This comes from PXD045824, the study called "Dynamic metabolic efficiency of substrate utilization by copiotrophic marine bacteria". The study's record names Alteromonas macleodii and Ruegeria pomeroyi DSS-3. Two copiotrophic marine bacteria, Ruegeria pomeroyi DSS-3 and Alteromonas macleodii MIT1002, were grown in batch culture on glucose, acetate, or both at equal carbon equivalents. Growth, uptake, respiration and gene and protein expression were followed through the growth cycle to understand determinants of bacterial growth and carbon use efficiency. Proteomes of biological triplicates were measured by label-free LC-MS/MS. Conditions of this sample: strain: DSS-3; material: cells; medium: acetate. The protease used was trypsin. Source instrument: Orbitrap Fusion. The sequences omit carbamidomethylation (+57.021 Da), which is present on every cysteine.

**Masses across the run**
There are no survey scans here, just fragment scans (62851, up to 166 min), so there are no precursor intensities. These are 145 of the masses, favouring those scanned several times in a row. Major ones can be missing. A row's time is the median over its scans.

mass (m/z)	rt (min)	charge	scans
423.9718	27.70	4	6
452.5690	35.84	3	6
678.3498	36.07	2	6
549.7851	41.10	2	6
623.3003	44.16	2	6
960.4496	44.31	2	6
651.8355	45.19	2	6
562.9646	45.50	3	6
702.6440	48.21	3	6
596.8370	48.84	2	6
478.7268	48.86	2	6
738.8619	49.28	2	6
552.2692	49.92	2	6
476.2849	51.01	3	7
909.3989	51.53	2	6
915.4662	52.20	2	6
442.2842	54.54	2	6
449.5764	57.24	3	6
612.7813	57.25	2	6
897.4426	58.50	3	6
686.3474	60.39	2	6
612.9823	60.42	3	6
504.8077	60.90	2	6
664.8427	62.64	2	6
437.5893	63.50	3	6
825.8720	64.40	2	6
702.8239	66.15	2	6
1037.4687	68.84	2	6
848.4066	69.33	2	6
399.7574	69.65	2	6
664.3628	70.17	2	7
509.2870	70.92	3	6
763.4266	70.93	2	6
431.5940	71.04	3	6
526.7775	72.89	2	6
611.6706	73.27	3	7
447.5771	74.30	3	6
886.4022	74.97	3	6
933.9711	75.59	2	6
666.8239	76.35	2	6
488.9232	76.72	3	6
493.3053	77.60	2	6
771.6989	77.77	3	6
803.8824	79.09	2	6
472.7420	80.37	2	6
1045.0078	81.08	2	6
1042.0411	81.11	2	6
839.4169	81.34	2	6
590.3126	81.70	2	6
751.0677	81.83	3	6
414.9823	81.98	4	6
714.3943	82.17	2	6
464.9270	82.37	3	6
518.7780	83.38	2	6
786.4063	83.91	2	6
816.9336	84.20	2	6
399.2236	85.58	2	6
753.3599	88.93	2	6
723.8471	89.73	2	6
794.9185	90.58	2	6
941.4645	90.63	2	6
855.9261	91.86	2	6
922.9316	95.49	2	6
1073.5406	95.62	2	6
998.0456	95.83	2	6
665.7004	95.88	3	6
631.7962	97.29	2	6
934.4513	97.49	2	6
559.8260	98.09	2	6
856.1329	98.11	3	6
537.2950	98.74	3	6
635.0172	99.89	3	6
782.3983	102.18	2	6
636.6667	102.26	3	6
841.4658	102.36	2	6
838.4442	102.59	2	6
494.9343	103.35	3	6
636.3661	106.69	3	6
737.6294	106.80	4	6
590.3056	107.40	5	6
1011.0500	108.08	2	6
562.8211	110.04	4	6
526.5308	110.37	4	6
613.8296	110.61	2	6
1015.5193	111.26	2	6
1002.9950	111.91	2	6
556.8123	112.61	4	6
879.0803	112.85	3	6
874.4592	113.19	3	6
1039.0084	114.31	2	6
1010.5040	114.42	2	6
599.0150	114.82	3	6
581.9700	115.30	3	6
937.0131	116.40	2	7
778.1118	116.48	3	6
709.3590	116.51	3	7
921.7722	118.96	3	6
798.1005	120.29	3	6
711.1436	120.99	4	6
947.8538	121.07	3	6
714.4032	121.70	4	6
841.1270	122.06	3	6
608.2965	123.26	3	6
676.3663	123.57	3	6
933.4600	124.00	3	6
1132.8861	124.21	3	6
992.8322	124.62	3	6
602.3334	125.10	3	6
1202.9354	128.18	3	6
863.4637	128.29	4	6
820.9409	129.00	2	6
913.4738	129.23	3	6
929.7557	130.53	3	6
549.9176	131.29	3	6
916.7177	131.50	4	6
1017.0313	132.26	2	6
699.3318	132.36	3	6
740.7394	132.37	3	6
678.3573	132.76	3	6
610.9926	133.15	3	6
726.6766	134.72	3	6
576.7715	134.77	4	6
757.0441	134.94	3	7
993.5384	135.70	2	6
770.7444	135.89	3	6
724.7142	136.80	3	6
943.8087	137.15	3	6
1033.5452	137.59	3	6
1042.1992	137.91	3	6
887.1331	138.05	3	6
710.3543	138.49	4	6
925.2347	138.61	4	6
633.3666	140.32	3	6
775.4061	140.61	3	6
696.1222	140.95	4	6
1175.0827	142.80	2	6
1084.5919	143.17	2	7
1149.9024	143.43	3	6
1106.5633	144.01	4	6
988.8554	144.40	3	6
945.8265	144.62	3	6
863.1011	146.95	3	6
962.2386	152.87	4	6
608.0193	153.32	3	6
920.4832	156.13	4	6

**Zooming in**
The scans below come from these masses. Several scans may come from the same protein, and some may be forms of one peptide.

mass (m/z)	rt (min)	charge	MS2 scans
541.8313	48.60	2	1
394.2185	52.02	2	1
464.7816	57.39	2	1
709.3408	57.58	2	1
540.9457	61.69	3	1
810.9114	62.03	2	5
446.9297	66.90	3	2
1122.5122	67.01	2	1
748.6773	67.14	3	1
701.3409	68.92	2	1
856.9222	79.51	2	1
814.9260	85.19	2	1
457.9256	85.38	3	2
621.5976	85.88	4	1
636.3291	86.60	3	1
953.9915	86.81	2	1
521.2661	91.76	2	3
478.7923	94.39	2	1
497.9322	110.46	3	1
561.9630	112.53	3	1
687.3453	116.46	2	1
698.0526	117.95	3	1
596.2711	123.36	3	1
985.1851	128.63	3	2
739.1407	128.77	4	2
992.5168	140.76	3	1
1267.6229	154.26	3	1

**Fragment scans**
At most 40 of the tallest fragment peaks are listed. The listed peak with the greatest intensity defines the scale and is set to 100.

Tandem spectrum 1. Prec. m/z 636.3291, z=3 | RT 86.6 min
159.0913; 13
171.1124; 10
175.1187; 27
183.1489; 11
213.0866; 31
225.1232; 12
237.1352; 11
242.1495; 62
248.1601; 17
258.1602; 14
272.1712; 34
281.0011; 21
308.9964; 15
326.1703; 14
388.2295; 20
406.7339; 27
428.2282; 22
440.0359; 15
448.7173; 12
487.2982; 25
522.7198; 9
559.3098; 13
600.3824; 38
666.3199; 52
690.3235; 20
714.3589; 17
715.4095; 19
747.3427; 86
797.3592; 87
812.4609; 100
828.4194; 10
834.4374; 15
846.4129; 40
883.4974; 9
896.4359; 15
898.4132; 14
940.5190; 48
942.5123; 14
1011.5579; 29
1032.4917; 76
Candidates, best first:
- VHGVSDAMVAGAPDIVAAAR, firm
Protein: DNA-directed DNA polymerase (SPO1807, Q5LSG1)
Peak annotations:
m/z 812.4609: y8
m/z 797.3592: b8
m/z 242.1495: VAA internal
m/z 666.3199: b7
m/z 940.5190: y10
m/z 600.3824: y6
m/z 213.0866: PD internal
m/z 1011.5579: y11
m/z 175.1187: y1
m/z 406.7339: y8^2
m/z 487.2982: y5
m/z 388.2295: y4
m/z 715.4095: y7
m/z 896.4359: b9
m/z 326.1703: PDI internal
m/z 448.7173: b9^2
m/z 237.1352: b2
m/z 171.1124: VA internal
m/z 883.4974: y9

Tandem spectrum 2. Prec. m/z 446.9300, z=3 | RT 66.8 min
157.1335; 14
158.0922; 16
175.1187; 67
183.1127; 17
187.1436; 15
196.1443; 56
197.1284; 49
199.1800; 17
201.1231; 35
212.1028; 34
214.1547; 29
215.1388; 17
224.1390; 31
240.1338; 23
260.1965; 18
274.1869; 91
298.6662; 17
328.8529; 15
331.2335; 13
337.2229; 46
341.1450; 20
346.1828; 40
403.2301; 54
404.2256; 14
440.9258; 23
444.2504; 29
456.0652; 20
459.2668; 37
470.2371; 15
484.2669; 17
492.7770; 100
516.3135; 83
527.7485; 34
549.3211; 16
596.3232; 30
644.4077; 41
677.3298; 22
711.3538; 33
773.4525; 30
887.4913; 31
Candidates, best first:
- QILPNEKIEVR, firm
Protein: Bacterial type II/III secretion system protein (SPO3087, Q5LNW6)
Peak annotations:
m/z 492.7770: y8^2
m/z 274.1869: y2
m/z 516.3135: y4
m/z 175.1187: y1
m/z 403.2301: y3
m/z 337.2229: b3-18
m/z 644.4077: y5
m/z 212.1028: PN internal
m/z 887.4913: y7
m/z 224.1390: b2-18
m/z 773.4525: y6
m/z 214.1547: a2
m/z 444.2504: y7^2
m/z 440.9258: precursor-18^3
m/z 341.1450: PNE internal
m/z 484.2669: y8-17^2
m/z 549.3211: y9^2
m/z 158.0922: y1-17
m/z 328.8529: y8^3

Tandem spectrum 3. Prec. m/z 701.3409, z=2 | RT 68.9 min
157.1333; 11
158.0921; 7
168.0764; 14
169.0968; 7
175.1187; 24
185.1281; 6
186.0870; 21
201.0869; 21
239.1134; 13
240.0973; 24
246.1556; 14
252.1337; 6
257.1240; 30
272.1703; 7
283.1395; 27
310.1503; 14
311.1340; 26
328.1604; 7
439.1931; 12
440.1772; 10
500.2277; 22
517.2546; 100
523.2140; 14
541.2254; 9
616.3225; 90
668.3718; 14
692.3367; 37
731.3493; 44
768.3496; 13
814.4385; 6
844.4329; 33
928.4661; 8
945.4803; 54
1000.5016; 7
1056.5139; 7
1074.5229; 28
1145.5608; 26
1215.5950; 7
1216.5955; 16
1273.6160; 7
Candidates, best first:
- QGAAETLDVPMNR, firm
Protein: Bacterial type II/III secretion system protein (SPO3087, Q5LNW6)
Peak annotations:
m/z 517.2546: y4
m/z 616.3225: y5
m/z 945.4803: y8
m/z 731.3493: y6
m/z 692.3367: precursor-18^2
m/z 844.4329: y7
m/z 257.1240: b3
m/z 1074.5229: y9
m/z 1145.5608: y10
m/z 311.1340: b4-17
m/z 240.0973: b3-17
m/z 175.1187: y1
m/z 500.2277: y4-17
m/z 186.0870: b2
m/z 201.0869: AE internal
m/z 1216.5955: y11
m/z 310.1503: b4-18
m/z 168.0764: b2-18
m/z 768.3496: b8-18
m/z 239.1134: b3-18
m/z 439.1931: b5-18
m/z 440.1772: b5-17
m/z 541.2254: b6-17
m/z 1056.5139: y9-18
m/z 1273.6160: y12
m/z 328.1604: b4
m/z 158.0921: a2

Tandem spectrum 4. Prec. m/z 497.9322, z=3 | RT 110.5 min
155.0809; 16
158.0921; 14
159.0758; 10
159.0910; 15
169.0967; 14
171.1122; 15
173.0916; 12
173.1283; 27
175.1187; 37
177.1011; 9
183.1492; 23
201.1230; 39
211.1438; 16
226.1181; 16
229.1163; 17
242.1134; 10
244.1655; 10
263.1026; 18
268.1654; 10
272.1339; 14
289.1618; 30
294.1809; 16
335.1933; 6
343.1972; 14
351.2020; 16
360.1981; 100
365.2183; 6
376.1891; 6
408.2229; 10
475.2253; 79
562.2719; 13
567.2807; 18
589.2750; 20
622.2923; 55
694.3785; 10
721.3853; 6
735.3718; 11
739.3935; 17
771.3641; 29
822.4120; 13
Candidates, best first:
- SPGLTTLSLFDAGGR, firm
Protein: Bacterial type II/III secretion system protein (SPO3087, Q5LNW6)
Peak annotations:
m/z 360.1981: y4
m/z 475.2253: y5
m/z 622.2923: y6
m/z 201.1230: LS internal
m/z 175.1187: y1
m/z 289.1618: y3
m/z 173.1283: LS-28 internal
m/z 263.1026: FD internal
m/z 739.3935: b8-18
m/z 155.0809: PG internal
m/z 171.1122: GL internal
m/z 272.1339: y3-17
m/z 158.0921: y1-17
m/z 822.4120: y8
m/z 735.3718: y7
m/z 242.1134: b3
m/z 268.1654: PGL internal
m/z 376.1891: LFD internal

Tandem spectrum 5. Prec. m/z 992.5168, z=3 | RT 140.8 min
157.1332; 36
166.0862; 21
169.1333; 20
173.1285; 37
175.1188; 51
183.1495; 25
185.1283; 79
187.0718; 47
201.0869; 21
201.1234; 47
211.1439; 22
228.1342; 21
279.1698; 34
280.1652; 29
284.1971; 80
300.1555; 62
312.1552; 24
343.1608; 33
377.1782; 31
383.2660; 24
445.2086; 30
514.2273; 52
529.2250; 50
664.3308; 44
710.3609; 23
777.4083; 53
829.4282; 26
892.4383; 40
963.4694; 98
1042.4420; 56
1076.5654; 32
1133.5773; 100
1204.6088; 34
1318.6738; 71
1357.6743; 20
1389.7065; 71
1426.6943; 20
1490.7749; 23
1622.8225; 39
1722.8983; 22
Candidates, best first:
- AIVVESETPFAELSIANAGIADISSLSDR, good
Protein: Bacterial type II/III secretion system protein (SPO3087, Q5LNW6)
Peak annotations:
m/z 1133.5773: y11
m/z 963.4694: y9
m/z 284.1971: b3
m/z 185.1283: b2
m/z 1318.6738: y13
m/z 1389.7065: y14
m/z 300.1555: IAD internal
m/z 777.4083: y7
m/z 175.1188: y1
m/z 201.1234: LS internal
m/z 187.0718: AD internal
m/z 664.3308: y6
m/z 892.4383: y8
m/z 173.1285: LS-28 internal
m/z 157.1332: a2
m/z 1204.6088: y12
m/z 1076.5654: y10
m/z 377.1782: y3
m/z 445.2086: PFAE internal
m/z 829.4282: b8
m/z 383.2660: b4
m/z 710.3609: b7-18
m/z 201.0869: AE internal

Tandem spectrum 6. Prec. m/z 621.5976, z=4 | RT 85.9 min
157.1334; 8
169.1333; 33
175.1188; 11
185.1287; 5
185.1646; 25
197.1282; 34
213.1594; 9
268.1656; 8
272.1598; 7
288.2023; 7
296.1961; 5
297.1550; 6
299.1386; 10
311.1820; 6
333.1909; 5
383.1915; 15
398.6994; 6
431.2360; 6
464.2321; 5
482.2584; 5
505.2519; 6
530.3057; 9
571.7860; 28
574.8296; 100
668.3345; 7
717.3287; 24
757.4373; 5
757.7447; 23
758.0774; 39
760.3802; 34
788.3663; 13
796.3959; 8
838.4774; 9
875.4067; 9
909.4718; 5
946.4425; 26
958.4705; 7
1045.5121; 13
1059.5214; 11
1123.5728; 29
Candidates, best first:
- IVPGERIDQLVDPGRPIPPASTR, tentative
Protein: DNA-directed DNA polymerase (SPO1807, Q5LSG1), if the peptide is right
Peak annotations:
m/z 574.8296: y11^2
m/z 758.0774: y21^3 M+1
m/z 185.1646: a2
m/z 757.7447: y21^3
m/z 383.1915: VPGE internal
m/z 175.1188: y1
m/z 838.4774: y8
m/z 213.1594: b2
m/z 668.3345: PGERID internal
m/z 311.1820: PGR internal

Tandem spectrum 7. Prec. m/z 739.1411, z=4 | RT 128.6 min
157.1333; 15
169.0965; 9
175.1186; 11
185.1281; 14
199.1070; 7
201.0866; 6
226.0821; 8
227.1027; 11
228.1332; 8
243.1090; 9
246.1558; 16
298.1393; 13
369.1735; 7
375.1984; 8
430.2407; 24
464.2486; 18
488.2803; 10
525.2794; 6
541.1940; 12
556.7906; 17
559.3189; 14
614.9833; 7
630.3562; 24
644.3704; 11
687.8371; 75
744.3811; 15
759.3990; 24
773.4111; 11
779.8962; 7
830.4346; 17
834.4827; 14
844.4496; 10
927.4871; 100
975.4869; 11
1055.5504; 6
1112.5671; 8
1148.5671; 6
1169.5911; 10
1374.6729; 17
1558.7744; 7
Candidates, best first:
- IAPEAARPLVYDFDLLNQPAEAALEAR, firm
Protein: DNA-directed DNA polymerase (SPO1807, Q5LSG1)
Peak annotations:
m/z 927.4871: y9
m/z 630.3562: y6
m/z 759.3990: y7
m/z 464.2486: y9^2
m/z 830.4346: y8
m/z 246.1558: y2
m/z 157.1333: a2
m/z 559.3189: y5
m/z 185.1281: b2
m/z 298.1393: APE internal
m/z 541.1940: YDFD internal
m/z 175.1186: y1
m/z 227.1027: PE internal
m/z 488.2803: y4
m/z 1169.5911: y11
m/z 243.1090: NQ internal
m/z 169.0965: AP internal
m/z 228.1332: LN internal
m/z 375.1984: y3
m/z 779.8962: b14^2
m/z 369.1735: APEA internal
m/z 199.1070: PE-28 internal
m/z 1558.7744: b14
m/z 525.2794: PEAAR internal
m/z 201.0866: EA internal
m/z 1055.5504: y10

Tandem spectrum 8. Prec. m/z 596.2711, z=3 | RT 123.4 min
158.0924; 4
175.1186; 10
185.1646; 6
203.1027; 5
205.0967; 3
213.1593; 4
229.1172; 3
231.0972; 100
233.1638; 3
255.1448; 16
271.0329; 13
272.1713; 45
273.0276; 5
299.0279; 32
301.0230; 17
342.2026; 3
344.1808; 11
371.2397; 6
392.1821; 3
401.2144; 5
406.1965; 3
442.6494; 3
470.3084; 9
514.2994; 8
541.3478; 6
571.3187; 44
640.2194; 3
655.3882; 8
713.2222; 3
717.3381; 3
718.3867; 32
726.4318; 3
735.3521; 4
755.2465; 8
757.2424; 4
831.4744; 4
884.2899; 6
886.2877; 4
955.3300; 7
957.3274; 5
Candidates, best first: no reliable match

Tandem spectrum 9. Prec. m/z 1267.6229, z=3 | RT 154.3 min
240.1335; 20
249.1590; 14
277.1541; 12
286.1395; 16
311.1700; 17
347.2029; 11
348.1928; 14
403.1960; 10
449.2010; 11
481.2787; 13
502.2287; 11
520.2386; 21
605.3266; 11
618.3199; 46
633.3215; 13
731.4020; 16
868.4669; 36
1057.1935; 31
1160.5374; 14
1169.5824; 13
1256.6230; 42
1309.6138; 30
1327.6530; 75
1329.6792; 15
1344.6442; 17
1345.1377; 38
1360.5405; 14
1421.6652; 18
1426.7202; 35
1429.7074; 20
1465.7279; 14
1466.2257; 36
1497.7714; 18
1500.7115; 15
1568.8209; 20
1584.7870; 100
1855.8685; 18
Candidates, best first:
- YLGDLAPAAAGLAGQLSSSAMDTAAAVASETAHLAAETAR, fair
- YLGDALPAAAGLAGQLSSSAMDTAAAVASETAHLAAETAR, speculative
The order of two neighbouring residues is in doubt.
Protein: DNA-directed DNA polymerase (SPO1807, Q5LSG1), if the peptide is right
Peak annotations, taking the likeliest candidate:
m/z 1584.7870: y34^2
m/z 1327.6530: y13
m/z 618.3199: y6
m/z 1256.6230: y12
m/z 1345.1377: y28^2 M+1
m/z 868.4669: y8
m/z 1426.7202: y14
m/z 1429.7074: y30^2
m/z 1568.8209: y16
m/z 240.1335: APA internal
m/z 1497.7714: y15
m/z 311.1700: APAA internal
m/z 1344.6442: y28^2
m/z 731.4020: y7
m/z 286.1395: LGD internal
m/z 1500.7115: y32^2
m/z 249.1590: a2
m/z 1169.5824: y11
m/z 633.3215: b6
m/z 481.2787: PAAAGL internal
m/z 277.1541: b2
m/z 605.3266: a6
m/z 449.2010: b4
m/z 347.2029: y3

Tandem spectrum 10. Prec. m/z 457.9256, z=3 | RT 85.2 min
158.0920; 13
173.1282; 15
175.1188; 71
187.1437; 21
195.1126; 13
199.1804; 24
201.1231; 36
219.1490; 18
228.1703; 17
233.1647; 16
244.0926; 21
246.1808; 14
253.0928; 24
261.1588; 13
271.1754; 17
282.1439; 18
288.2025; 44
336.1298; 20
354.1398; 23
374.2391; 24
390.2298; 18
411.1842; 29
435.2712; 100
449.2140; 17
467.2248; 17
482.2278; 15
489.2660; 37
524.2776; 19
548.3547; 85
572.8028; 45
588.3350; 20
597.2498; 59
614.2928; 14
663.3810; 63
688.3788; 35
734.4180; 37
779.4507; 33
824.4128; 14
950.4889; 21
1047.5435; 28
Candidates, best first:
- VKPPSEADLFLR, firm
Protein: Bacterial type II/III secretion system protein (SPO3087, Q5LNW6)
Peak annotations:
m/z 435.2712: y3
m/z 548.3547: y4
m/z 175.1188: y1
m/z 663.3810: y5
m/z 597.2498: PPSEAD internal
m/z 572.8028: y10^2
m/z 288.2025: y2
m/z 489.2660: DLFL internal
m/z 734.4180: y6
m/z 411.1842: PPSE internal
m/z 1047.5435: y9
m/z 950.4889: y8
m/z 524.2776: y9^2
m/z 282.1439: PPS internal
m/z 228.1703: b2
m/z 271.1754: y2-17
m/z 233.1647: LF-28 internal
m/z 824.4128: b8
m/z 195.1126: PP internal
m/z 261.1588: LF internal
m/z 158.0920: y1-17

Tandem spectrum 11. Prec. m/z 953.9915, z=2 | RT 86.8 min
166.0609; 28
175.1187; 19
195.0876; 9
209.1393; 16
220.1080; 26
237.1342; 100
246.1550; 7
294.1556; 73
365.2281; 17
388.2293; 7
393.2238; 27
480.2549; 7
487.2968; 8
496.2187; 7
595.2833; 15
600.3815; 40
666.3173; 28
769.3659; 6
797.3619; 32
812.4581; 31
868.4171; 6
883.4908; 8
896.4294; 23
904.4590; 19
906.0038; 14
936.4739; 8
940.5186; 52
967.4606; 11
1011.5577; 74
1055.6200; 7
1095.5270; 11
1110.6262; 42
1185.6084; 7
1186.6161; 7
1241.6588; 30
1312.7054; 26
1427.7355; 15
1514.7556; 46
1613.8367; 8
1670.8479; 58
Same neutral mass as scan 1, in a different charge state and at about the same time. The peaks in common include scan 1's y1, y4, y5, y6, y8, y9, y10 and y11.
Candidates, best first:
- VHGVSDAMVAGAPDIVAAAR, firm
Protein: DNA-directed DNA polymerase (SPO1807, Q5LSG1)
Peak annotations:
m/z 237.1342: b2
m/z 1011.5577: y11
m/z 294.1556: b3
m/z 1670.8479: y18
m/z 940.5186: y10
m/z 1514.7556: y16
m/z 1110.6262: y12
m/z 600.3815: y6
m/z 797.3619: b8
m/z 812.4581: y8
m/z 1241.6588: y13
m/z 666.3173: b7
m/z 393.2238: b4
m/z 1312.7054: y14
m/z 896.4294: b9
m/z 175.1187: y1
m/z 904.4590: y19^2
m/z 365.2281: a4
m/z 209.1393: a2
m/z 1427.7355: y15
m/z 595.2833: b6
m/z 1095.5270: b12
m/z 967.4606: b10
m/z 195.0876: HG internal
m/z 1613.8367: y17
m/z 883.4908: y9
m/z 487.2968: y5
m/z 246.1550: y2
m/z 388.2293: y4
m/z 480.2549: b5
m/z 769.3659: a8

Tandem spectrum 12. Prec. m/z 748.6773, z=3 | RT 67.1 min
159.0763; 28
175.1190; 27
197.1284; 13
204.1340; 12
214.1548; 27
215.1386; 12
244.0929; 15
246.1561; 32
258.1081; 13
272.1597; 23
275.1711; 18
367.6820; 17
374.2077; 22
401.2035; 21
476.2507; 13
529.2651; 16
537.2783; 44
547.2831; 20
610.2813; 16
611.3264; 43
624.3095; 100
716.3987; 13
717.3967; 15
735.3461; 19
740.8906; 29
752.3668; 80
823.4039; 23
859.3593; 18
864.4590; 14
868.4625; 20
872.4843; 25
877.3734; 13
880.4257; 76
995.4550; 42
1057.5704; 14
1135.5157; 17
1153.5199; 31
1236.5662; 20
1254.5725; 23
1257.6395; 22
Candidates, best first:
- TGLEQSCTLTGTDGAQSYQAR, firm
Protein: DNA-directed DNA polymerase (SPO1807, Q5LSG1)
Peak annotations:
m/z 624.3095: y5
m/z 752.3668: y6
m/z 880.4257: y8
m/z 537.2783: y4
m/z 995.4550: y9
m/z 246.1561: y2
m/z 1153.5199: y11
m/z 159.0763: b2
m/z 175.1190: y1
m/z 272.1597: b3
m/z 1254.5725: y12
m/z 823.4039: y7
m/z 401.2035: b4
m/z 1236.5662: y12-18
m/z 735.3461: y6-17
m/z 859.3593: b8-18
m/z 1135.5157: y11-18
m/z 367.6820: y6-18^2
m/z 529.2651: b5
m/z 244.0929: DGA internal
m/z 877.3734: b8
m/z 258.1081: EQ internal
m/z 197.1284: TL-18 internal
m/z 215.1386: TL internal

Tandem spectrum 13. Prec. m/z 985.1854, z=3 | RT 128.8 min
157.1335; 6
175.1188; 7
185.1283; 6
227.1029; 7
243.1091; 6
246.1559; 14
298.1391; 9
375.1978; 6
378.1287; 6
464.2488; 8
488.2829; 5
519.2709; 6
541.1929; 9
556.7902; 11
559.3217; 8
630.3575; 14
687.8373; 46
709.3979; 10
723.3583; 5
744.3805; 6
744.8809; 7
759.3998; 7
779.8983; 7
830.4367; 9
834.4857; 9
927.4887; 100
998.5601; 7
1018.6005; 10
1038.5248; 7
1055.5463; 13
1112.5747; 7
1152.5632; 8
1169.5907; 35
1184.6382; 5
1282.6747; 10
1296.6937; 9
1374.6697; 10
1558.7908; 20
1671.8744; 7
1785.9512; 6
Same neutral mass as scan 7, at another charge and at about the same time. Recurring here: that scan's y5, y6, y7, y8, y9, y9^2, y10 and y11.
Candidates, best first:
- IAPEAARPLVYDFDLLNQPAEAALEAR, firm
Protein: DNA-directed DNA polymerase (SPO1807, Q5LSG1)
Peak annotations:
m/z 927.4887: y9
m/z 1169.5907: y11
m/z 1558.7908: b14
m/z 246.1559: y2
m/z 630.3575: y6
m/z 1055.5463: y10
m/z 1018.6005: b10
m/z 709.3979: b7
m/z 1282.6747: y12
m/z 298.1391: APE internal
m/z 830.4367: y8
m/z 1296.6937: b12
m/z 541.1929: YDFD internal
m/z 464.2488: y9^2
m/z 1152.5632: y11-17
m/z 559.3217: y5
m/z 759.3998: y7
m/z 1671.8744: b15
m/z 175.1188: y1
m/z 227.1029: PE internal
m/z 1038.5248: y10-17
m/z 779.8983: b14^2
m/z 375.1978: y3
m/z 243.1091: NQ internal
m/z 185.1283: b2
m/z 519.2709: y10-18^2
m/z 157.1335: a2
m/z 378.1287: DFD internal
m/z 488.2829: y4

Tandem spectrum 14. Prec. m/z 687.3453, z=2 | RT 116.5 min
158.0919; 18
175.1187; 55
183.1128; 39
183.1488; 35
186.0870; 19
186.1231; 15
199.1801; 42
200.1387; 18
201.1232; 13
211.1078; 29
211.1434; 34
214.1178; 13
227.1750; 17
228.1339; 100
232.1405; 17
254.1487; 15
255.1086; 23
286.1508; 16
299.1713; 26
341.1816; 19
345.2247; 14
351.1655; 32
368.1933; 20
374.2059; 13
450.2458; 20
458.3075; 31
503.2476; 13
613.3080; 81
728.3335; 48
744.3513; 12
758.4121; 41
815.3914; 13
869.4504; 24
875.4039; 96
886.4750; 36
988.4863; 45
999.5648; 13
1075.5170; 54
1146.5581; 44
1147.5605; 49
Candidates, best first:
- LNASLFDYFQR, firm
Protein: DNA-directed DNA polymerase (SPO1807, Q5LSG1)
Peak annotations:
m/z 228.1339: b2
m/z 875.4039: y6
m/z 613.3080: y4
m/z 175.1187: y1
m/z 1075.5170: y8
m/z 1147.5605: y9 M+1
m/z 728.3335: y5
m/z 988.4863: y7
m/z 1146.5581: y9
m/z 183.1128: SL-18 internal
m/z 211.1078: b2-17
m/z 299.1713: b3
m/z 450.2458: y3
m/z 368.1933: b4-18
m/z 186.0870: NA internal
m/z 158.0919: y1-17
m/z 200.1387: a2
m/z 286.1508: y2-17
m/z 201.1232: SL internal
m/z 744.3513: b7-17
Probably mixed in: ILPIYEGTTAIQANDLLGR, 3+, precursor 686.71. Ions: b2 227.1750, y2 232.1405, y3 345.2247, y4 458.3075, y7 758.4121, y8 886.4750

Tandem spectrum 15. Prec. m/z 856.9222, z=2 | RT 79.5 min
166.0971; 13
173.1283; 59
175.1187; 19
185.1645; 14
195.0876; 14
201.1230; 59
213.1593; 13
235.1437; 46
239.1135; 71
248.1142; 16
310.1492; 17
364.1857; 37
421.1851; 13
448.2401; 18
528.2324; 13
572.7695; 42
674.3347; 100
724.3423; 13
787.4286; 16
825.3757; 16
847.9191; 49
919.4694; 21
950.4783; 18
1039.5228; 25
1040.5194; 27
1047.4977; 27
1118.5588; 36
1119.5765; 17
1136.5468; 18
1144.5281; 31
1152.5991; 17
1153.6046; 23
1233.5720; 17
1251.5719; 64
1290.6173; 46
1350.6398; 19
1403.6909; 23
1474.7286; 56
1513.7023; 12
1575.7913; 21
Candidates, best first:
- HTALGDAQATAEVLCR, firm
Protein: DNA-directed DNA polymerase (SPO1807, Q5LSG1)
Peak annotations:
m/z 239.1135: b2
m/z 1474.7286: y14
m/z 847.9191: precursor-18^2
m/z 1290.6173: y12
m/z 1118.5588: y10
m/z 1403.6909: y13
m/z 919.4694: y8
m/z 1575.7913: y15
m/z 175.1187: y1
m/z 448.2401: y3
m/z 1233.5720: y11
m/z 310.1492: b3

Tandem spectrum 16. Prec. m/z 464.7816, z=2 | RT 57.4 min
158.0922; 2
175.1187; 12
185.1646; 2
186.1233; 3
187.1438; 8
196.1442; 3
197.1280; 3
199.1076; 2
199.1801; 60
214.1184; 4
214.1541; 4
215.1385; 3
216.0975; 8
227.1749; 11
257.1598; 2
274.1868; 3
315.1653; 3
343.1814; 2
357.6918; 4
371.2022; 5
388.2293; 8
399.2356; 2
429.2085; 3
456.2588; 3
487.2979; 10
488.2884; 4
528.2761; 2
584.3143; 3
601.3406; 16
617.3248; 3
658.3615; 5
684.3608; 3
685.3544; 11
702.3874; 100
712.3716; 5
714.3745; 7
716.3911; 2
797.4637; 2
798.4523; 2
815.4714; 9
Candidates, best first:
- LITNVNVR, firm
Protein: Bacterial type II/III secretion system protein (SPO3087, Q5LNW6)
Peak annotations:
m/z 702.3874: y6
m/z 199.1801: a2
m/z 601.3406: y5
m/z 175.1187: y1
m/z 685.3544: y6-17
m/z 227.1749: b2
m/z 487.2979: y4
m/z 815.4714: y7
m/z 388.2293: y3
m/z 216.0975: TN internal
m/z 187.1438: IT-28 internal
m/z 371.2022: y3-17
m/z 214.1184: NV internal
m/z 274.1868: y2
m/z 315.1653: TNV internal
m/z 197.1280: IT-18 internal
m/z 429.2085: TNVN internal
m/z 584.3143: y5-17
m/z 215.1385: IT internal
m/z 186.1233: NV-28 internal
m/z 257.1598: y2-17
m/z 158.0922: y1-17
m/z 399.2356: y7-18^2
m/z 798.4523: y7-17
m/z 797.4637: y7-18
m/z 343.1814: y6-17^2

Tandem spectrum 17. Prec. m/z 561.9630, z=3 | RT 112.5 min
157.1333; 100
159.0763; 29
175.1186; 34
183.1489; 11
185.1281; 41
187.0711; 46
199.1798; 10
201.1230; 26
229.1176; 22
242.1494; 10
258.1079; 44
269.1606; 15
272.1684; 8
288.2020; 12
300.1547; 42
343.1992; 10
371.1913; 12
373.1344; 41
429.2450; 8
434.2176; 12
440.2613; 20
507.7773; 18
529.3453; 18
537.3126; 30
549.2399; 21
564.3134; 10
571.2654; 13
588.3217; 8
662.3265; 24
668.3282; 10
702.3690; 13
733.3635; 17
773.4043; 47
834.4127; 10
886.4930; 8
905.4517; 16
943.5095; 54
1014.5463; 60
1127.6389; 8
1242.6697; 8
Candidates, best first:
- ALDAADIAGIANHYIR, firm
Protein: Phosphinothricin N-acetyltransferase, putative (SPO1107, Q5LUE7)
Peak annotations:
m/z 157.1333: a2
m/z 1014.5463: y9
m/z 943.5095: y8
m/z 773.4043: y6
m/z 187.0711: DA internal
m/z 258.1079: DAA internal
m/z 300.1547: b3
m/z 373.1344: DAAD internal
m/z 185.1281: b2
m/z 175.1186: y1
m/z 159.0763: DA-28 internal
m/z 201.1230: LD-28 internal
m/z 229.1176: LD internal
m/z 507.7773: y9^2
m/z 702.3690: y5
m/z 288.2020: y2
m/z 371.1913: b4
m/z 564.3134: y10^2
m/z 242.1494: IAG internal
m/z 343.1992: a4
m/z 588.3217: y4
m/z 1242.6697: y11
m/z 886.4930: y7
m/z 1127.6389: y10

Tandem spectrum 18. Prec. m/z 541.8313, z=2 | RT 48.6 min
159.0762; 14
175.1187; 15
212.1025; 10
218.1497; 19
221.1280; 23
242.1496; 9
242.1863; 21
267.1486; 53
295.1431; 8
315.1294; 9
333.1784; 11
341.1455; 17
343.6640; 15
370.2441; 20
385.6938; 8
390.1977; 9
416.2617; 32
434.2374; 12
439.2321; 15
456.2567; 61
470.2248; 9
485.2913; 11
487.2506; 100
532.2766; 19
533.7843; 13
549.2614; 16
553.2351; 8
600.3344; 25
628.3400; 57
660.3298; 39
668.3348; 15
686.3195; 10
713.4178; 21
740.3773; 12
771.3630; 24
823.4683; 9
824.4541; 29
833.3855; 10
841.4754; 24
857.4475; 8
Candidates, best first:
- LKQILPNEK, firm
Protein: Bacterial type II/III secretion system protein (SPO3087, Q5LNW6)
Peak annotations:
m/z 487.2506: y4
m/z 824.4541: y7-17
m/z 600.3344: y5
m/z 841.4754: y7
m/z 242.1863: b2
m/z 713.4178: y6
m/z 370.2441: b3
m/z 341.1455: PNE internal
m/z 485.2913: y8^2
m/z 470.2248: y4-17
m/z 390.1977: y3
m/z 823.4683: y7-18
Probably mixed in: TFFHDASTR, 2+, precursor 541.26. Ions: y1 175.1187, y4 434.2374, y5 549.2614, y6 686.3195, y7 833.3855

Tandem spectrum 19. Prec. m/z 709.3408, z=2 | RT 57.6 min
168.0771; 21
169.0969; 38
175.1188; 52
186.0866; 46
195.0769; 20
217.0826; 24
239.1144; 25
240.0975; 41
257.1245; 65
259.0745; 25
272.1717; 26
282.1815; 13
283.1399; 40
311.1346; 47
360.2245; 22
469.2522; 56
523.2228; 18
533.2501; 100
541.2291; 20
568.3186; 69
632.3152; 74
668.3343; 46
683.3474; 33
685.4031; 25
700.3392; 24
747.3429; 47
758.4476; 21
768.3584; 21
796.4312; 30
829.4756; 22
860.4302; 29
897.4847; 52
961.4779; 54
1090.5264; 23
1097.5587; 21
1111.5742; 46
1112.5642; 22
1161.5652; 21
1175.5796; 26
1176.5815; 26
Relative to scan 3, the neutral mass is about 16.00 Da heavier. Shared peaks include that scan's b2, b3 and y1. Shifted by that mass: scan 3's y4 to 533.2501, y5 to 632.3152, y6 to 747.3429, y7 to 860.4302, y8 to 961.4779.
Candidates, best first:
- QGAAETLDVPM(+15.99)NR, firm
Protein: Bacterial type II/III secretion system protein (SPO3087, Q5LNW6)
Peak annotations:
m/z 533.2501: y4
m/z 632.3152: y5
m/z 568.3186: y5-64
m/z 257.1245: b3
m/z 469.2522: y4-64
m/z 961.4779: y8
m/z 175.1188: y1
m/z 897.4847: y8-64
m/z 747.3429: y6
m/z 311.1346: b4-17
m/z 186.0866: b2
m/z 240.0975: b3-17
m/z 683.3474: y6-64
m/z 796.4312: y7-64
m/z 860.4302: y7
m/z 239.1144: b3-18
m/z 700.3392: precursor-18^2
m/z 1090.5264: y9
m/z 168.0771: b2-18
m/z 1097.5587: y10-64
m/z 1161.5652: y10
m/z 768.3584: b8-18
m/z 541.2291: b6-17

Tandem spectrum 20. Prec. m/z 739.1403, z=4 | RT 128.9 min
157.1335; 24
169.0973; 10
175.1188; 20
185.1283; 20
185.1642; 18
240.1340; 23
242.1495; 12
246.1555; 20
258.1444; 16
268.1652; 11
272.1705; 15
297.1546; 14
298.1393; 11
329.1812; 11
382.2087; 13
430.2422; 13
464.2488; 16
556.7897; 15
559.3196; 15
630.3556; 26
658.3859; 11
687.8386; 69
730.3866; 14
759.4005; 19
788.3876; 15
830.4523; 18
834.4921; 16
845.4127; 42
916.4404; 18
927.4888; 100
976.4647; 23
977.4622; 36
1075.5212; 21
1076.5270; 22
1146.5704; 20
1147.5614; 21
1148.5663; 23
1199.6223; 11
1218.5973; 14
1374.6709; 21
Same neutral mass as scan 13, at another charge and at about the same time. Shared peaks include scan 13's b2, y1, y2, y5, y6, y7, y9 and y9^2.
Candidates, best first:
- IAPEAARPLVYDFDLLNQPAEAALEAR, good
Protein: DNA-directed DNA polymerase (SPO1807, Q5LSG1)
Peak annotations:
m/z 927.4888: y9
m/z 630.3556: y6
m/z 157.1335: a2
m/z 246.1555: y2
m/z 185.1283: b2
m/z 175.1188: y1
m/z 759.4005: y7
m/z 464.2488: y9^2
m/z 559.3196: y5
m/z 297.1546: QPA internal
m/z 298.1393: APE internal

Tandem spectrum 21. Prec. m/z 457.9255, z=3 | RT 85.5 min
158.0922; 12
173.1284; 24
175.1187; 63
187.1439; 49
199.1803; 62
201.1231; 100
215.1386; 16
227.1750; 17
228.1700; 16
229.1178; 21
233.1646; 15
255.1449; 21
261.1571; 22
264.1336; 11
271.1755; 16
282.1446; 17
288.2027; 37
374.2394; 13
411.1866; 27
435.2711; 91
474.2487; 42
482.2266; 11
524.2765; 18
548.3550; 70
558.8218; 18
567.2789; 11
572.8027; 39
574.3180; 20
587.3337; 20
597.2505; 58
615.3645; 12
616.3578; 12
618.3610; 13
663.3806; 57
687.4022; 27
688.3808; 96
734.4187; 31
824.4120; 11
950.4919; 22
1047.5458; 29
The same precursor as scan 10 and at about the same time. The peaks in common include scan 10's y3, y4, y5, y6, y8, y9, y9^2 and y10^2.
Candidates, best first:
- VKPPSEADLFLR, firm
Protein: Bacterial type II/III secretion system protein (SPO3087, Q5LNW6)
Peak annotations:
m/z 201.1231: DL-28 internal
m/z 435.2711: y3
m/z 548.3550: y4
m/z 175.1187: y1
m/z 597.2505: PPSEAD internal
m/z 663.3806: y5
m/z 572.8027: y10^2
m/z 288.2027: y2
m/z 734.4187: y6
m/z 1047.5458: y9
m/z 411.1866: PPSE internal
m/z 950.4919: y8
m/z 261.1571: LF internal
m/z 229.1178: DL internal
m/z 524.2765: y9^2
m/z 282.1446: PPS internal
m/z 228.1700: b2
m/z 271.1755: y2-17
m/z 233.1646: LF-28 internal
m/z 158.0922: y1-17
m/z 264.1336: PPS-18 internal
m/z 482.2266: PPSEA internal
m/z 824.4120: b8

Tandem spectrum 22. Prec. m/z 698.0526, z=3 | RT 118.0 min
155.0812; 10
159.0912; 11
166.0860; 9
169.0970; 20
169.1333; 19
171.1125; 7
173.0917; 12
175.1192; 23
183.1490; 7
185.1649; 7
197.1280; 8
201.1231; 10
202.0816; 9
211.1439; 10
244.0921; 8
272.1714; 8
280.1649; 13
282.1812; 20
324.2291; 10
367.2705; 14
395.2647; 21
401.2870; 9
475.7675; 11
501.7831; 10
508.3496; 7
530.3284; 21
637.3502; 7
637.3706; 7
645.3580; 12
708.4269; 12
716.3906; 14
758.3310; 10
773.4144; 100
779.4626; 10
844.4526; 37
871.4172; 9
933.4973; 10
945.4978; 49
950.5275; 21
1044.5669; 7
Candidates, best first: unidentified
Several fragments fit a peptide of similar m/z: APLIIEAANGPVTAGADEILR, 3+, precursor 697.72. Ions: b2 169.0970, y1 175.1192, b3 282.1812, b4 395.2647, y3 401.2870, b5 508.3496, y4 530.3284, y5 645.3580, b7 708.4269, y6 716.3906, y7 773.4144, b8 779.4626, y8 844.4526, y9 945.4978, b10 950.5275, y10 1044.5669

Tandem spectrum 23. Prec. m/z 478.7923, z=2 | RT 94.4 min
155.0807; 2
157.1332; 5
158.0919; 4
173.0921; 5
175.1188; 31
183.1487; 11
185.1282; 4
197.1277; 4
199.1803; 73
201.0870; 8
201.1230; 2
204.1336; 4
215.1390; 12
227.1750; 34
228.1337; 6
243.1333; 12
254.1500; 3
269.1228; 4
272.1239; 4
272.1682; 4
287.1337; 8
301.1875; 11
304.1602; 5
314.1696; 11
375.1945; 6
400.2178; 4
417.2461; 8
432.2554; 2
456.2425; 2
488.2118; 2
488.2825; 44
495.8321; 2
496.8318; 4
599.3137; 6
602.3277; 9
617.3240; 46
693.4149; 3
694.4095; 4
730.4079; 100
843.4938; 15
Candidates, best first:
- LLLEALER, firm
Protein: Bacterial type II/III secretion system protein (SPO3087, Q5LNW6)
Peak annotations:
m/z 730.4079: y6
m/z 199.1803: a2
m/z 617.3240: y5
m/z 488.2825: y4
m/z 227.1750: b2
m/z 175.1188: y1
m/z 843.4938: y7
m/z 215.1390: LE-28 internal
m/z 243.1333: LE internal
m/z 314.1696: LEA internal
m/z 201.0870: EA internal
m/z 417.2461: y3
m/z 287.1337: y2-17
m/z 599.3137: y5-18
m/z 173.0921: EA-28 internal
m/z 304.1602: y2
m/z 157.1332: AL-28 internal
m/z 158.0919: y1-17
m/z 400.2178: y3-17
m/z 185.1282: AL internal

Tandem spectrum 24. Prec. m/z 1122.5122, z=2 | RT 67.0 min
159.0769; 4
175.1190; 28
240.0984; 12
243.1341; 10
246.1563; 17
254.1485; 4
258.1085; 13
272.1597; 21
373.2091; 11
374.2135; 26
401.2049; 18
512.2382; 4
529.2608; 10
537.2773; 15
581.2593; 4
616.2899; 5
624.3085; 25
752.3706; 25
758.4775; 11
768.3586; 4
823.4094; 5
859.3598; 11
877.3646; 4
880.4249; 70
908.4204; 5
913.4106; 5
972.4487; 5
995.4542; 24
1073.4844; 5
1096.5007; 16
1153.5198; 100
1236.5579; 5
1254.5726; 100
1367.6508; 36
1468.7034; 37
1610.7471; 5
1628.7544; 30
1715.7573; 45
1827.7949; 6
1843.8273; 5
Same neutral mass as scan 12, at another charge and at about the same time. The peaks in common include scan 12's y4, y5, y6, y7, y8, y9, y11 and y12.
Candidates, best first:
- TGLEQSCTLTGTDGAQSYQAR, firm
Protein: DNA-directed DNA polymerase (SPO1807, Q5LSG1)
Peak annotations:
m/z 1254.5726: y12
m/z 1153.5198: y11
m/z 880.4249: y8
m/z 1715.7573: y16
m/z 1468.7034: y14
m/z 1367.6508: y13
m/z 175.1190: y1
m/z 374.2135: y3
m/z 752.3706: y6
m/z 624.3085: y5
m/z 995.4542: y9
m/z 272.1597: b3
m/z 401.2049: b4
m/z 246.1563: y2
m/z 1096.5007: y10
m/z 537.2773: y4
m/z 258.1085: EQ internal
m/z 240.0984: EQ-18 internal
m/z 859.3598: b8-18
m/z 373.2091: a4
m/z 243.1341: LE internal
m/z 529.2608: b5
m/z 1073.4844: b10-18
m/z 616.2899: b6
m/z 1843.8273: y17
m/z 972.4487: b9-18
m/z 913.4106: y17-18^2
m/z 1236.5579: y12-18
m/z 823.4094: y7
m/z 512.2382: b5-17
m/z 254.1485: b3-18
m/z 877.3646: b8
m/z 159.0769: b2

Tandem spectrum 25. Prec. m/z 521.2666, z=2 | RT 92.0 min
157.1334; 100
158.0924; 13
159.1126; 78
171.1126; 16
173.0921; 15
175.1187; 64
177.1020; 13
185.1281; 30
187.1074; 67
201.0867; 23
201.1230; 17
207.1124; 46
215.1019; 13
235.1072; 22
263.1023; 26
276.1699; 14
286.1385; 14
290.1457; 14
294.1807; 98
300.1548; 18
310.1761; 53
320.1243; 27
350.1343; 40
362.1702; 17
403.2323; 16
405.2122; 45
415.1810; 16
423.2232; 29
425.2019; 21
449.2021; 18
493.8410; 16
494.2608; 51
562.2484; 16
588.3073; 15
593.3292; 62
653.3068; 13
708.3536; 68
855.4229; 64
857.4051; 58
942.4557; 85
Candidates, best first:
- VSFDVAEFK, firm
Protein: Bacterial type II/III secretion system protein (SPO3087, Q5LNW6)
Peak annotations:
m/z 294.1807: y2
m/z 942.4557: y8
m/z 159.1126: a2
m/z 708.3536: y6
m/z 187.1074: b2
m/z 855.4229: y7
m/z 593.3292: y5
m/z 494.2608: y4
m/z 207.1124: SF-28 internal
m/z 405.2122: y3-18
m/z 350.1343: SFD internal
m/z 423.2232: y3
m/z 263.1023: FD internal
m/z 201.0867: AE internal
m/z 235.1072: SF internal
m/z 300.1548: VAE internal
m/z 449.2021: b4
m/z 362.1702: FDV internal
m/z 415.1810: DVAE internal
m/z 171.1126: VA internal
m/z 173.0921: AE-28 internal
m/z 286.1385: DVA internal
m/z 276.1699: y2-18
m/z 215.1019: DV internal

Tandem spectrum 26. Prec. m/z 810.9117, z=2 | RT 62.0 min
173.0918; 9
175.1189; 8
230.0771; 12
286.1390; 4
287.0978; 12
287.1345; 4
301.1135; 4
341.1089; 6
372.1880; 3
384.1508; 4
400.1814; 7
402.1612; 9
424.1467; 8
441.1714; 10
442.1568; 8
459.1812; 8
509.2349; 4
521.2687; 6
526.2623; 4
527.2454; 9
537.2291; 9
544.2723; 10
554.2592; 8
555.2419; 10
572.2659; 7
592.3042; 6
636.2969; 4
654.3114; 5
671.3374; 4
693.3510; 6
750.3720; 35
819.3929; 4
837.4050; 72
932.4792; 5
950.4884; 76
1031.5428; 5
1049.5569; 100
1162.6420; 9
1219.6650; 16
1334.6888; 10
Candidates, best first:
- TANDGIVLSGTASSTAR, firm
Protein: Bacterial type II/III secretion system protein (SPO3087, Q5LNW6)
Peak annotations:
m/z 1049.5569: y11
m/z 950.4884: y10
m/z 837.4050: y9
m/z 750.3720: y8
m/z 1219.6650: y13
m/z 230.0771: ND internal
m/z 287.0978: NDG internal
m/z 1334.6888: y14
m/z 555.2419: b6-17
m/z 544.2723: a6
m/z 441.1714: b5-18
m/z 173.0918: b2
m/z 1162.6420: y12
m/z 402.1612: b4
m/z 459.1812: b5
m/z 175.1189: y1
m/z 554.2592: b6-18
m/z 442.1568: b5-17
m/z 572.2659: b6
m/z 400.1814: NDGI internal
m/z 592.3042: y6
m/z 521.2687: y5
m/z 693.3510: y7
m/z 1031.5428: y11-18
m/z 654.3114: b7-17
m/z 932.4792: y10-18
m/z 286.1390: DGI internal
m/z 819.3929: y9-18
m/z 384.1508: b4-18
m/z 287.1345: b3
m/z 301.1135: AND internal
m/z 671.3374: b7

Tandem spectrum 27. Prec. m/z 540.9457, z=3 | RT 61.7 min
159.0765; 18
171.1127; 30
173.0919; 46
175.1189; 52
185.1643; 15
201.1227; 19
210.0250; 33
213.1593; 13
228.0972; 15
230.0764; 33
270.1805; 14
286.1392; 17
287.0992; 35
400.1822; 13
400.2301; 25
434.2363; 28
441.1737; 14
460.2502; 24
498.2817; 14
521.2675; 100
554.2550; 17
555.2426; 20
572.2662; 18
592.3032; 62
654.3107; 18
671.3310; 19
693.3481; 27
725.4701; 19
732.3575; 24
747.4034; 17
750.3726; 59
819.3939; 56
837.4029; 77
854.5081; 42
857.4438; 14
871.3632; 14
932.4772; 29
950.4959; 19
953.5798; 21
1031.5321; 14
Same neutral mass as scan 26, at another charge and at about the same time. The peaks in common include that scan's b7, y1, y5, y6, y7, y8, y9 and y10.
Candidates, best first:
- TANDGIVLSGTASSTAR, firm
Protein: Bacterial type II/III secretion system protein (SPO3087, Q5LNW6)
Peak annotations:
m/z 521.2675: y5
m/z 837.4029: y9
m/z 592.3032: y6
m/z 750.3726: y8
m/z 819.3939: y9-18
m/z 175.1189: y1
m/z 173.0919: b2
m/z 287.0992: NDG internal
m/z 230.0764: ND internal
m/z 171.1127: GI internal
m/z 932.4772: y10-18
m/z 434.2363: y4
m/z 693.3481: y7
m/z 732.3575: y8-18
m/z 555.2426: b6-17
m/z 201.1227: LS internal
m/z 950.4959: y10
m/z 671.3310: b7
m/z 572.2662: b6
m/z 159.0765: GT internal
m/z 654.3107: b7-17
m/z 554.2550: b6-18
m/z 286.1392: DGI internal
m/z 185.1643: IV-28 internal
m/z 270.1805: GIV internal
m/z 441.1737: b5-18
m/z 213.1593: IV internal
m/z 400.1822: NDGI internal

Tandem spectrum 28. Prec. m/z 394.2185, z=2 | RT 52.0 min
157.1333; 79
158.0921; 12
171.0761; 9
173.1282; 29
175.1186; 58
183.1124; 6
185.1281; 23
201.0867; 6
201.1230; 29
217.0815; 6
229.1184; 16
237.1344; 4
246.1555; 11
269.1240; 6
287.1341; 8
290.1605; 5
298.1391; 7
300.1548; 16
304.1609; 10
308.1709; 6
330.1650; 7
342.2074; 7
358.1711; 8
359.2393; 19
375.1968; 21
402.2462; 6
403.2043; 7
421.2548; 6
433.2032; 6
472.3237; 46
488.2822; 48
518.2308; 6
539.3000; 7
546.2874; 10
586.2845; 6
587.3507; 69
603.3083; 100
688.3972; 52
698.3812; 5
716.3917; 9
Candidates, best first:
- ALDLAER, fair
- AIDLAER, speculative
Mass alone cannot separate the I and L versions.
Protein: Bacterial type II/III secretion system protein (SPO3087, Q5LNW6)
Peak annotations, taking the likeliest candidate:
m/z 603.3083: y5
m/z 157.1333: a2
m/z 175.1186: y1
m/z 488.2822: y4
m/z 201.1230: LD-28 internal
m/z 185.1281: b2
m/z 375.1968: y3
m/z 229.1184: LD internal
m/z 300.1548: b3
m/z 158.0921: y1-17
m/z 304.1609: y2
m/z 716.3917: y6
m/z 358.1711: y3-17
m/z 287.1341: y2-17
m/z 586.2845: y5-17
m/z 201.0867: AE internal
m/z 698.3812: y6-18

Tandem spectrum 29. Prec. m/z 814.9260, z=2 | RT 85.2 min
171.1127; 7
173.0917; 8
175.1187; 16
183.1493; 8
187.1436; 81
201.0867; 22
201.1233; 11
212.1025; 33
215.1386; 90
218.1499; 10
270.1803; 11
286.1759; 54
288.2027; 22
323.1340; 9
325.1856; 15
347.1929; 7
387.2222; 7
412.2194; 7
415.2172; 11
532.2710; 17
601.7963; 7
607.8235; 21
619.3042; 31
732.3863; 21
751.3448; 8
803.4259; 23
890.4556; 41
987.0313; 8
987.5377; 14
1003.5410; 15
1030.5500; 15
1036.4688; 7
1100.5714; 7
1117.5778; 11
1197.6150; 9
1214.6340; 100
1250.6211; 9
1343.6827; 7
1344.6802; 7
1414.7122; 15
Candidates, best first:
- TLAEPNLSALSGQEAK, firm
Protein: Bacterial type II/III secretion system protein (SPO3087, Q5LNW6)
Peak annotations:
m/z 1214.6340: y12
m/z 215.1386: b2
m/z 187.1436: a2
m/z 286.1759: b3
m/z 890.4556: y9
m/z 212.1025: PN internal
m/z 619.3042: y6
m/z 803.4259: y8
m/z 201.0867: AE internal
m/z 607.8235: y12^2
m/z 732.3863: y7
m/z 532.2710: y5
m/z 325.1856: PNL internal
m/z 1003.5410: y10
m/z 1414.7122: y14
m/z 415.2172: b4
m/z 201.1233: y2-17
m/z 1117.5778: y11
m/z 218.1499: y2
m/z 1197.6150: y12-17
m/z 173.0917: AE-28 internal
m/z 387.2222: a4
m/z 412.2194: PNLS internal
m/z 347.1929: y3
m/z 1344.6802: y13 M+1
m/z 1343.6827: y13

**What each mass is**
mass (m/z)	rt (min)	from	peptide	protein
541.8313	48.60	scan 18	LKQILPNEK	Bacterial type II/III secretion system protein (Q5LNW6)
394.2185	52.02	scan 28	ALDLAER (I or L uncertain)	Bacterial type II/III secretion system protein (Q5LNW6)
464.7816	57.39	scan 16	LITNVNVR	Bacterial type II/III secretion system protein (Q5LNW6)
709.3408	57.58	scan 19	QGAAETLDVPM(+15.99)NR	Bacterial type II/III secretion system protein (Q5LNW6)
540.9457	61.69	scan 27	TANDGIVLSGTASSTAR	Bacterial type II/III secretion system protein (Q5LNW6)
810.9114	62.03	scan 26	TANDGIVLSGTASSTAR	Bacterial type II/III secretion system protein (Q5LNW6)
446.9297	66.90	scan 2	QILPNEKIEVR	Bacterial type II/III secretion system protein (Q5LNW6)
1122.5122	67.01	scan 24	TGLEQSCTLTGTDGAQSYQAR	DNA-directed DNA polymerase (Q5LSG1)
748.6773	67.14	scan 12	TGLEQSCTLTGTDGAQSYQAR	DNA-directed DNA polymerase (Q5LSG1)
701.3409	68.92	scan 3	QGAAETLDVPMNR	Bacterial type II/III secretion system protein (Q5LNW6)
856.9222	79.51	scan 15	HTALGDAQATAEVLCR	DNA-directed DNA polymerase (Q5LSG1)
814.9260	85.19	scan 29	TLAEPNLSALSGQEAK	Bacterial type II/III secretion system protein (Q5LNW6)
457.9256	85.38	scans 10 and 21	VKPPSEADLFLR	Bacterial type II/III secretion system protein (Q5LNW6)
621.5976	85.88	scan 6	IVPGERIDQLVDPGRPIPPASTR (uncertain)	DNA-directed DNA polymerase (Q5LSG1), if the peptide is right
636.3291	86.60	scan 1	VHGVSDAMVAGAPDIVAAAR	DNA-directed DNA polymerase (Q5LSG1)
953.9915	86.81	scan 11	VHGVSDAMVAGAPDIVAAAR	DNA-directed DNA polymerase (Q5LSG1)
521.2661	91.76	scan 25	VSFDVAEFK	Bacterial type II/III secretion system protein (Q5LNW6)
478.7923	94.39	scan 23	LLLEALER	Bacterial type II/III secretion system protein (Q5LNW6)
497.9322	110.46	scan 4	SPGLTTLSLFDAGGR	Bacterial type II/III secretion system protein (Q5LNW6)
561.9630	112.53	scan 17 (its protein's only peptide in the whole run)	ALDAADIAGIANHYIR	Phosphinothricin N-acetyltransferase, putative (Q5LUE7) (rests on one peptide)
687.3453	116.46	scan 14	LNASLFDYFQR	DNA-directed DNA polymerase (Q5LSG1)
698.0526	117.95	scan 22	no label	-
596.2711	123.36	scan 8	no label	-
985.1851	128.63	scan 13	IAPEAARPLVYDFDLLNQPAEAALEAR	DNA-directed DNA polymerase (Q5LSG1)
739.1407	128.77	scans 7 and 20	IAPEAARPLVYDFDLLNQPAEAALEAR	DNA-directed DNA polymerase (Q5LSG1)
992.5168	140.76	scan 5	AIVVESETPFAELSIANAGIADISSLSDR	Bacterial type II/III secretion system protein (Q5LNW6)
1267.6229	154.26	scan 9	YLGDLAPAAAGLAGQLSSSAMDTAAAVASETAHLAAETAR (uncertain)	DNA-directed DNA polymerase (Q5LSG1), if the peptide is right

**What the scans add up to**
- Scans 1, 7, 11, 12, 13, 14, 15, 20 and 24: 5 peptides of DNA-directed DNA polymerase (SPO1807, Q5LSG1). These scans cover residues 181-191, 204-224, 245-271, 331-350 and 424-439 of its 470 residues. Scans 6 and 9 may belong here too.
- Scans 2, 3, 4, 5, 10, 16, 18, 19, 21, 23, 25, 26, 27, 28 and 29: 12 peptides of Bacterial type II/III secretion system protein (SPO3087, Q5LNW6). These scans cover residues 42-83, 91-122, 125-154, 158-164, 254-261, 267-282 and 433-444 of its 475 residues.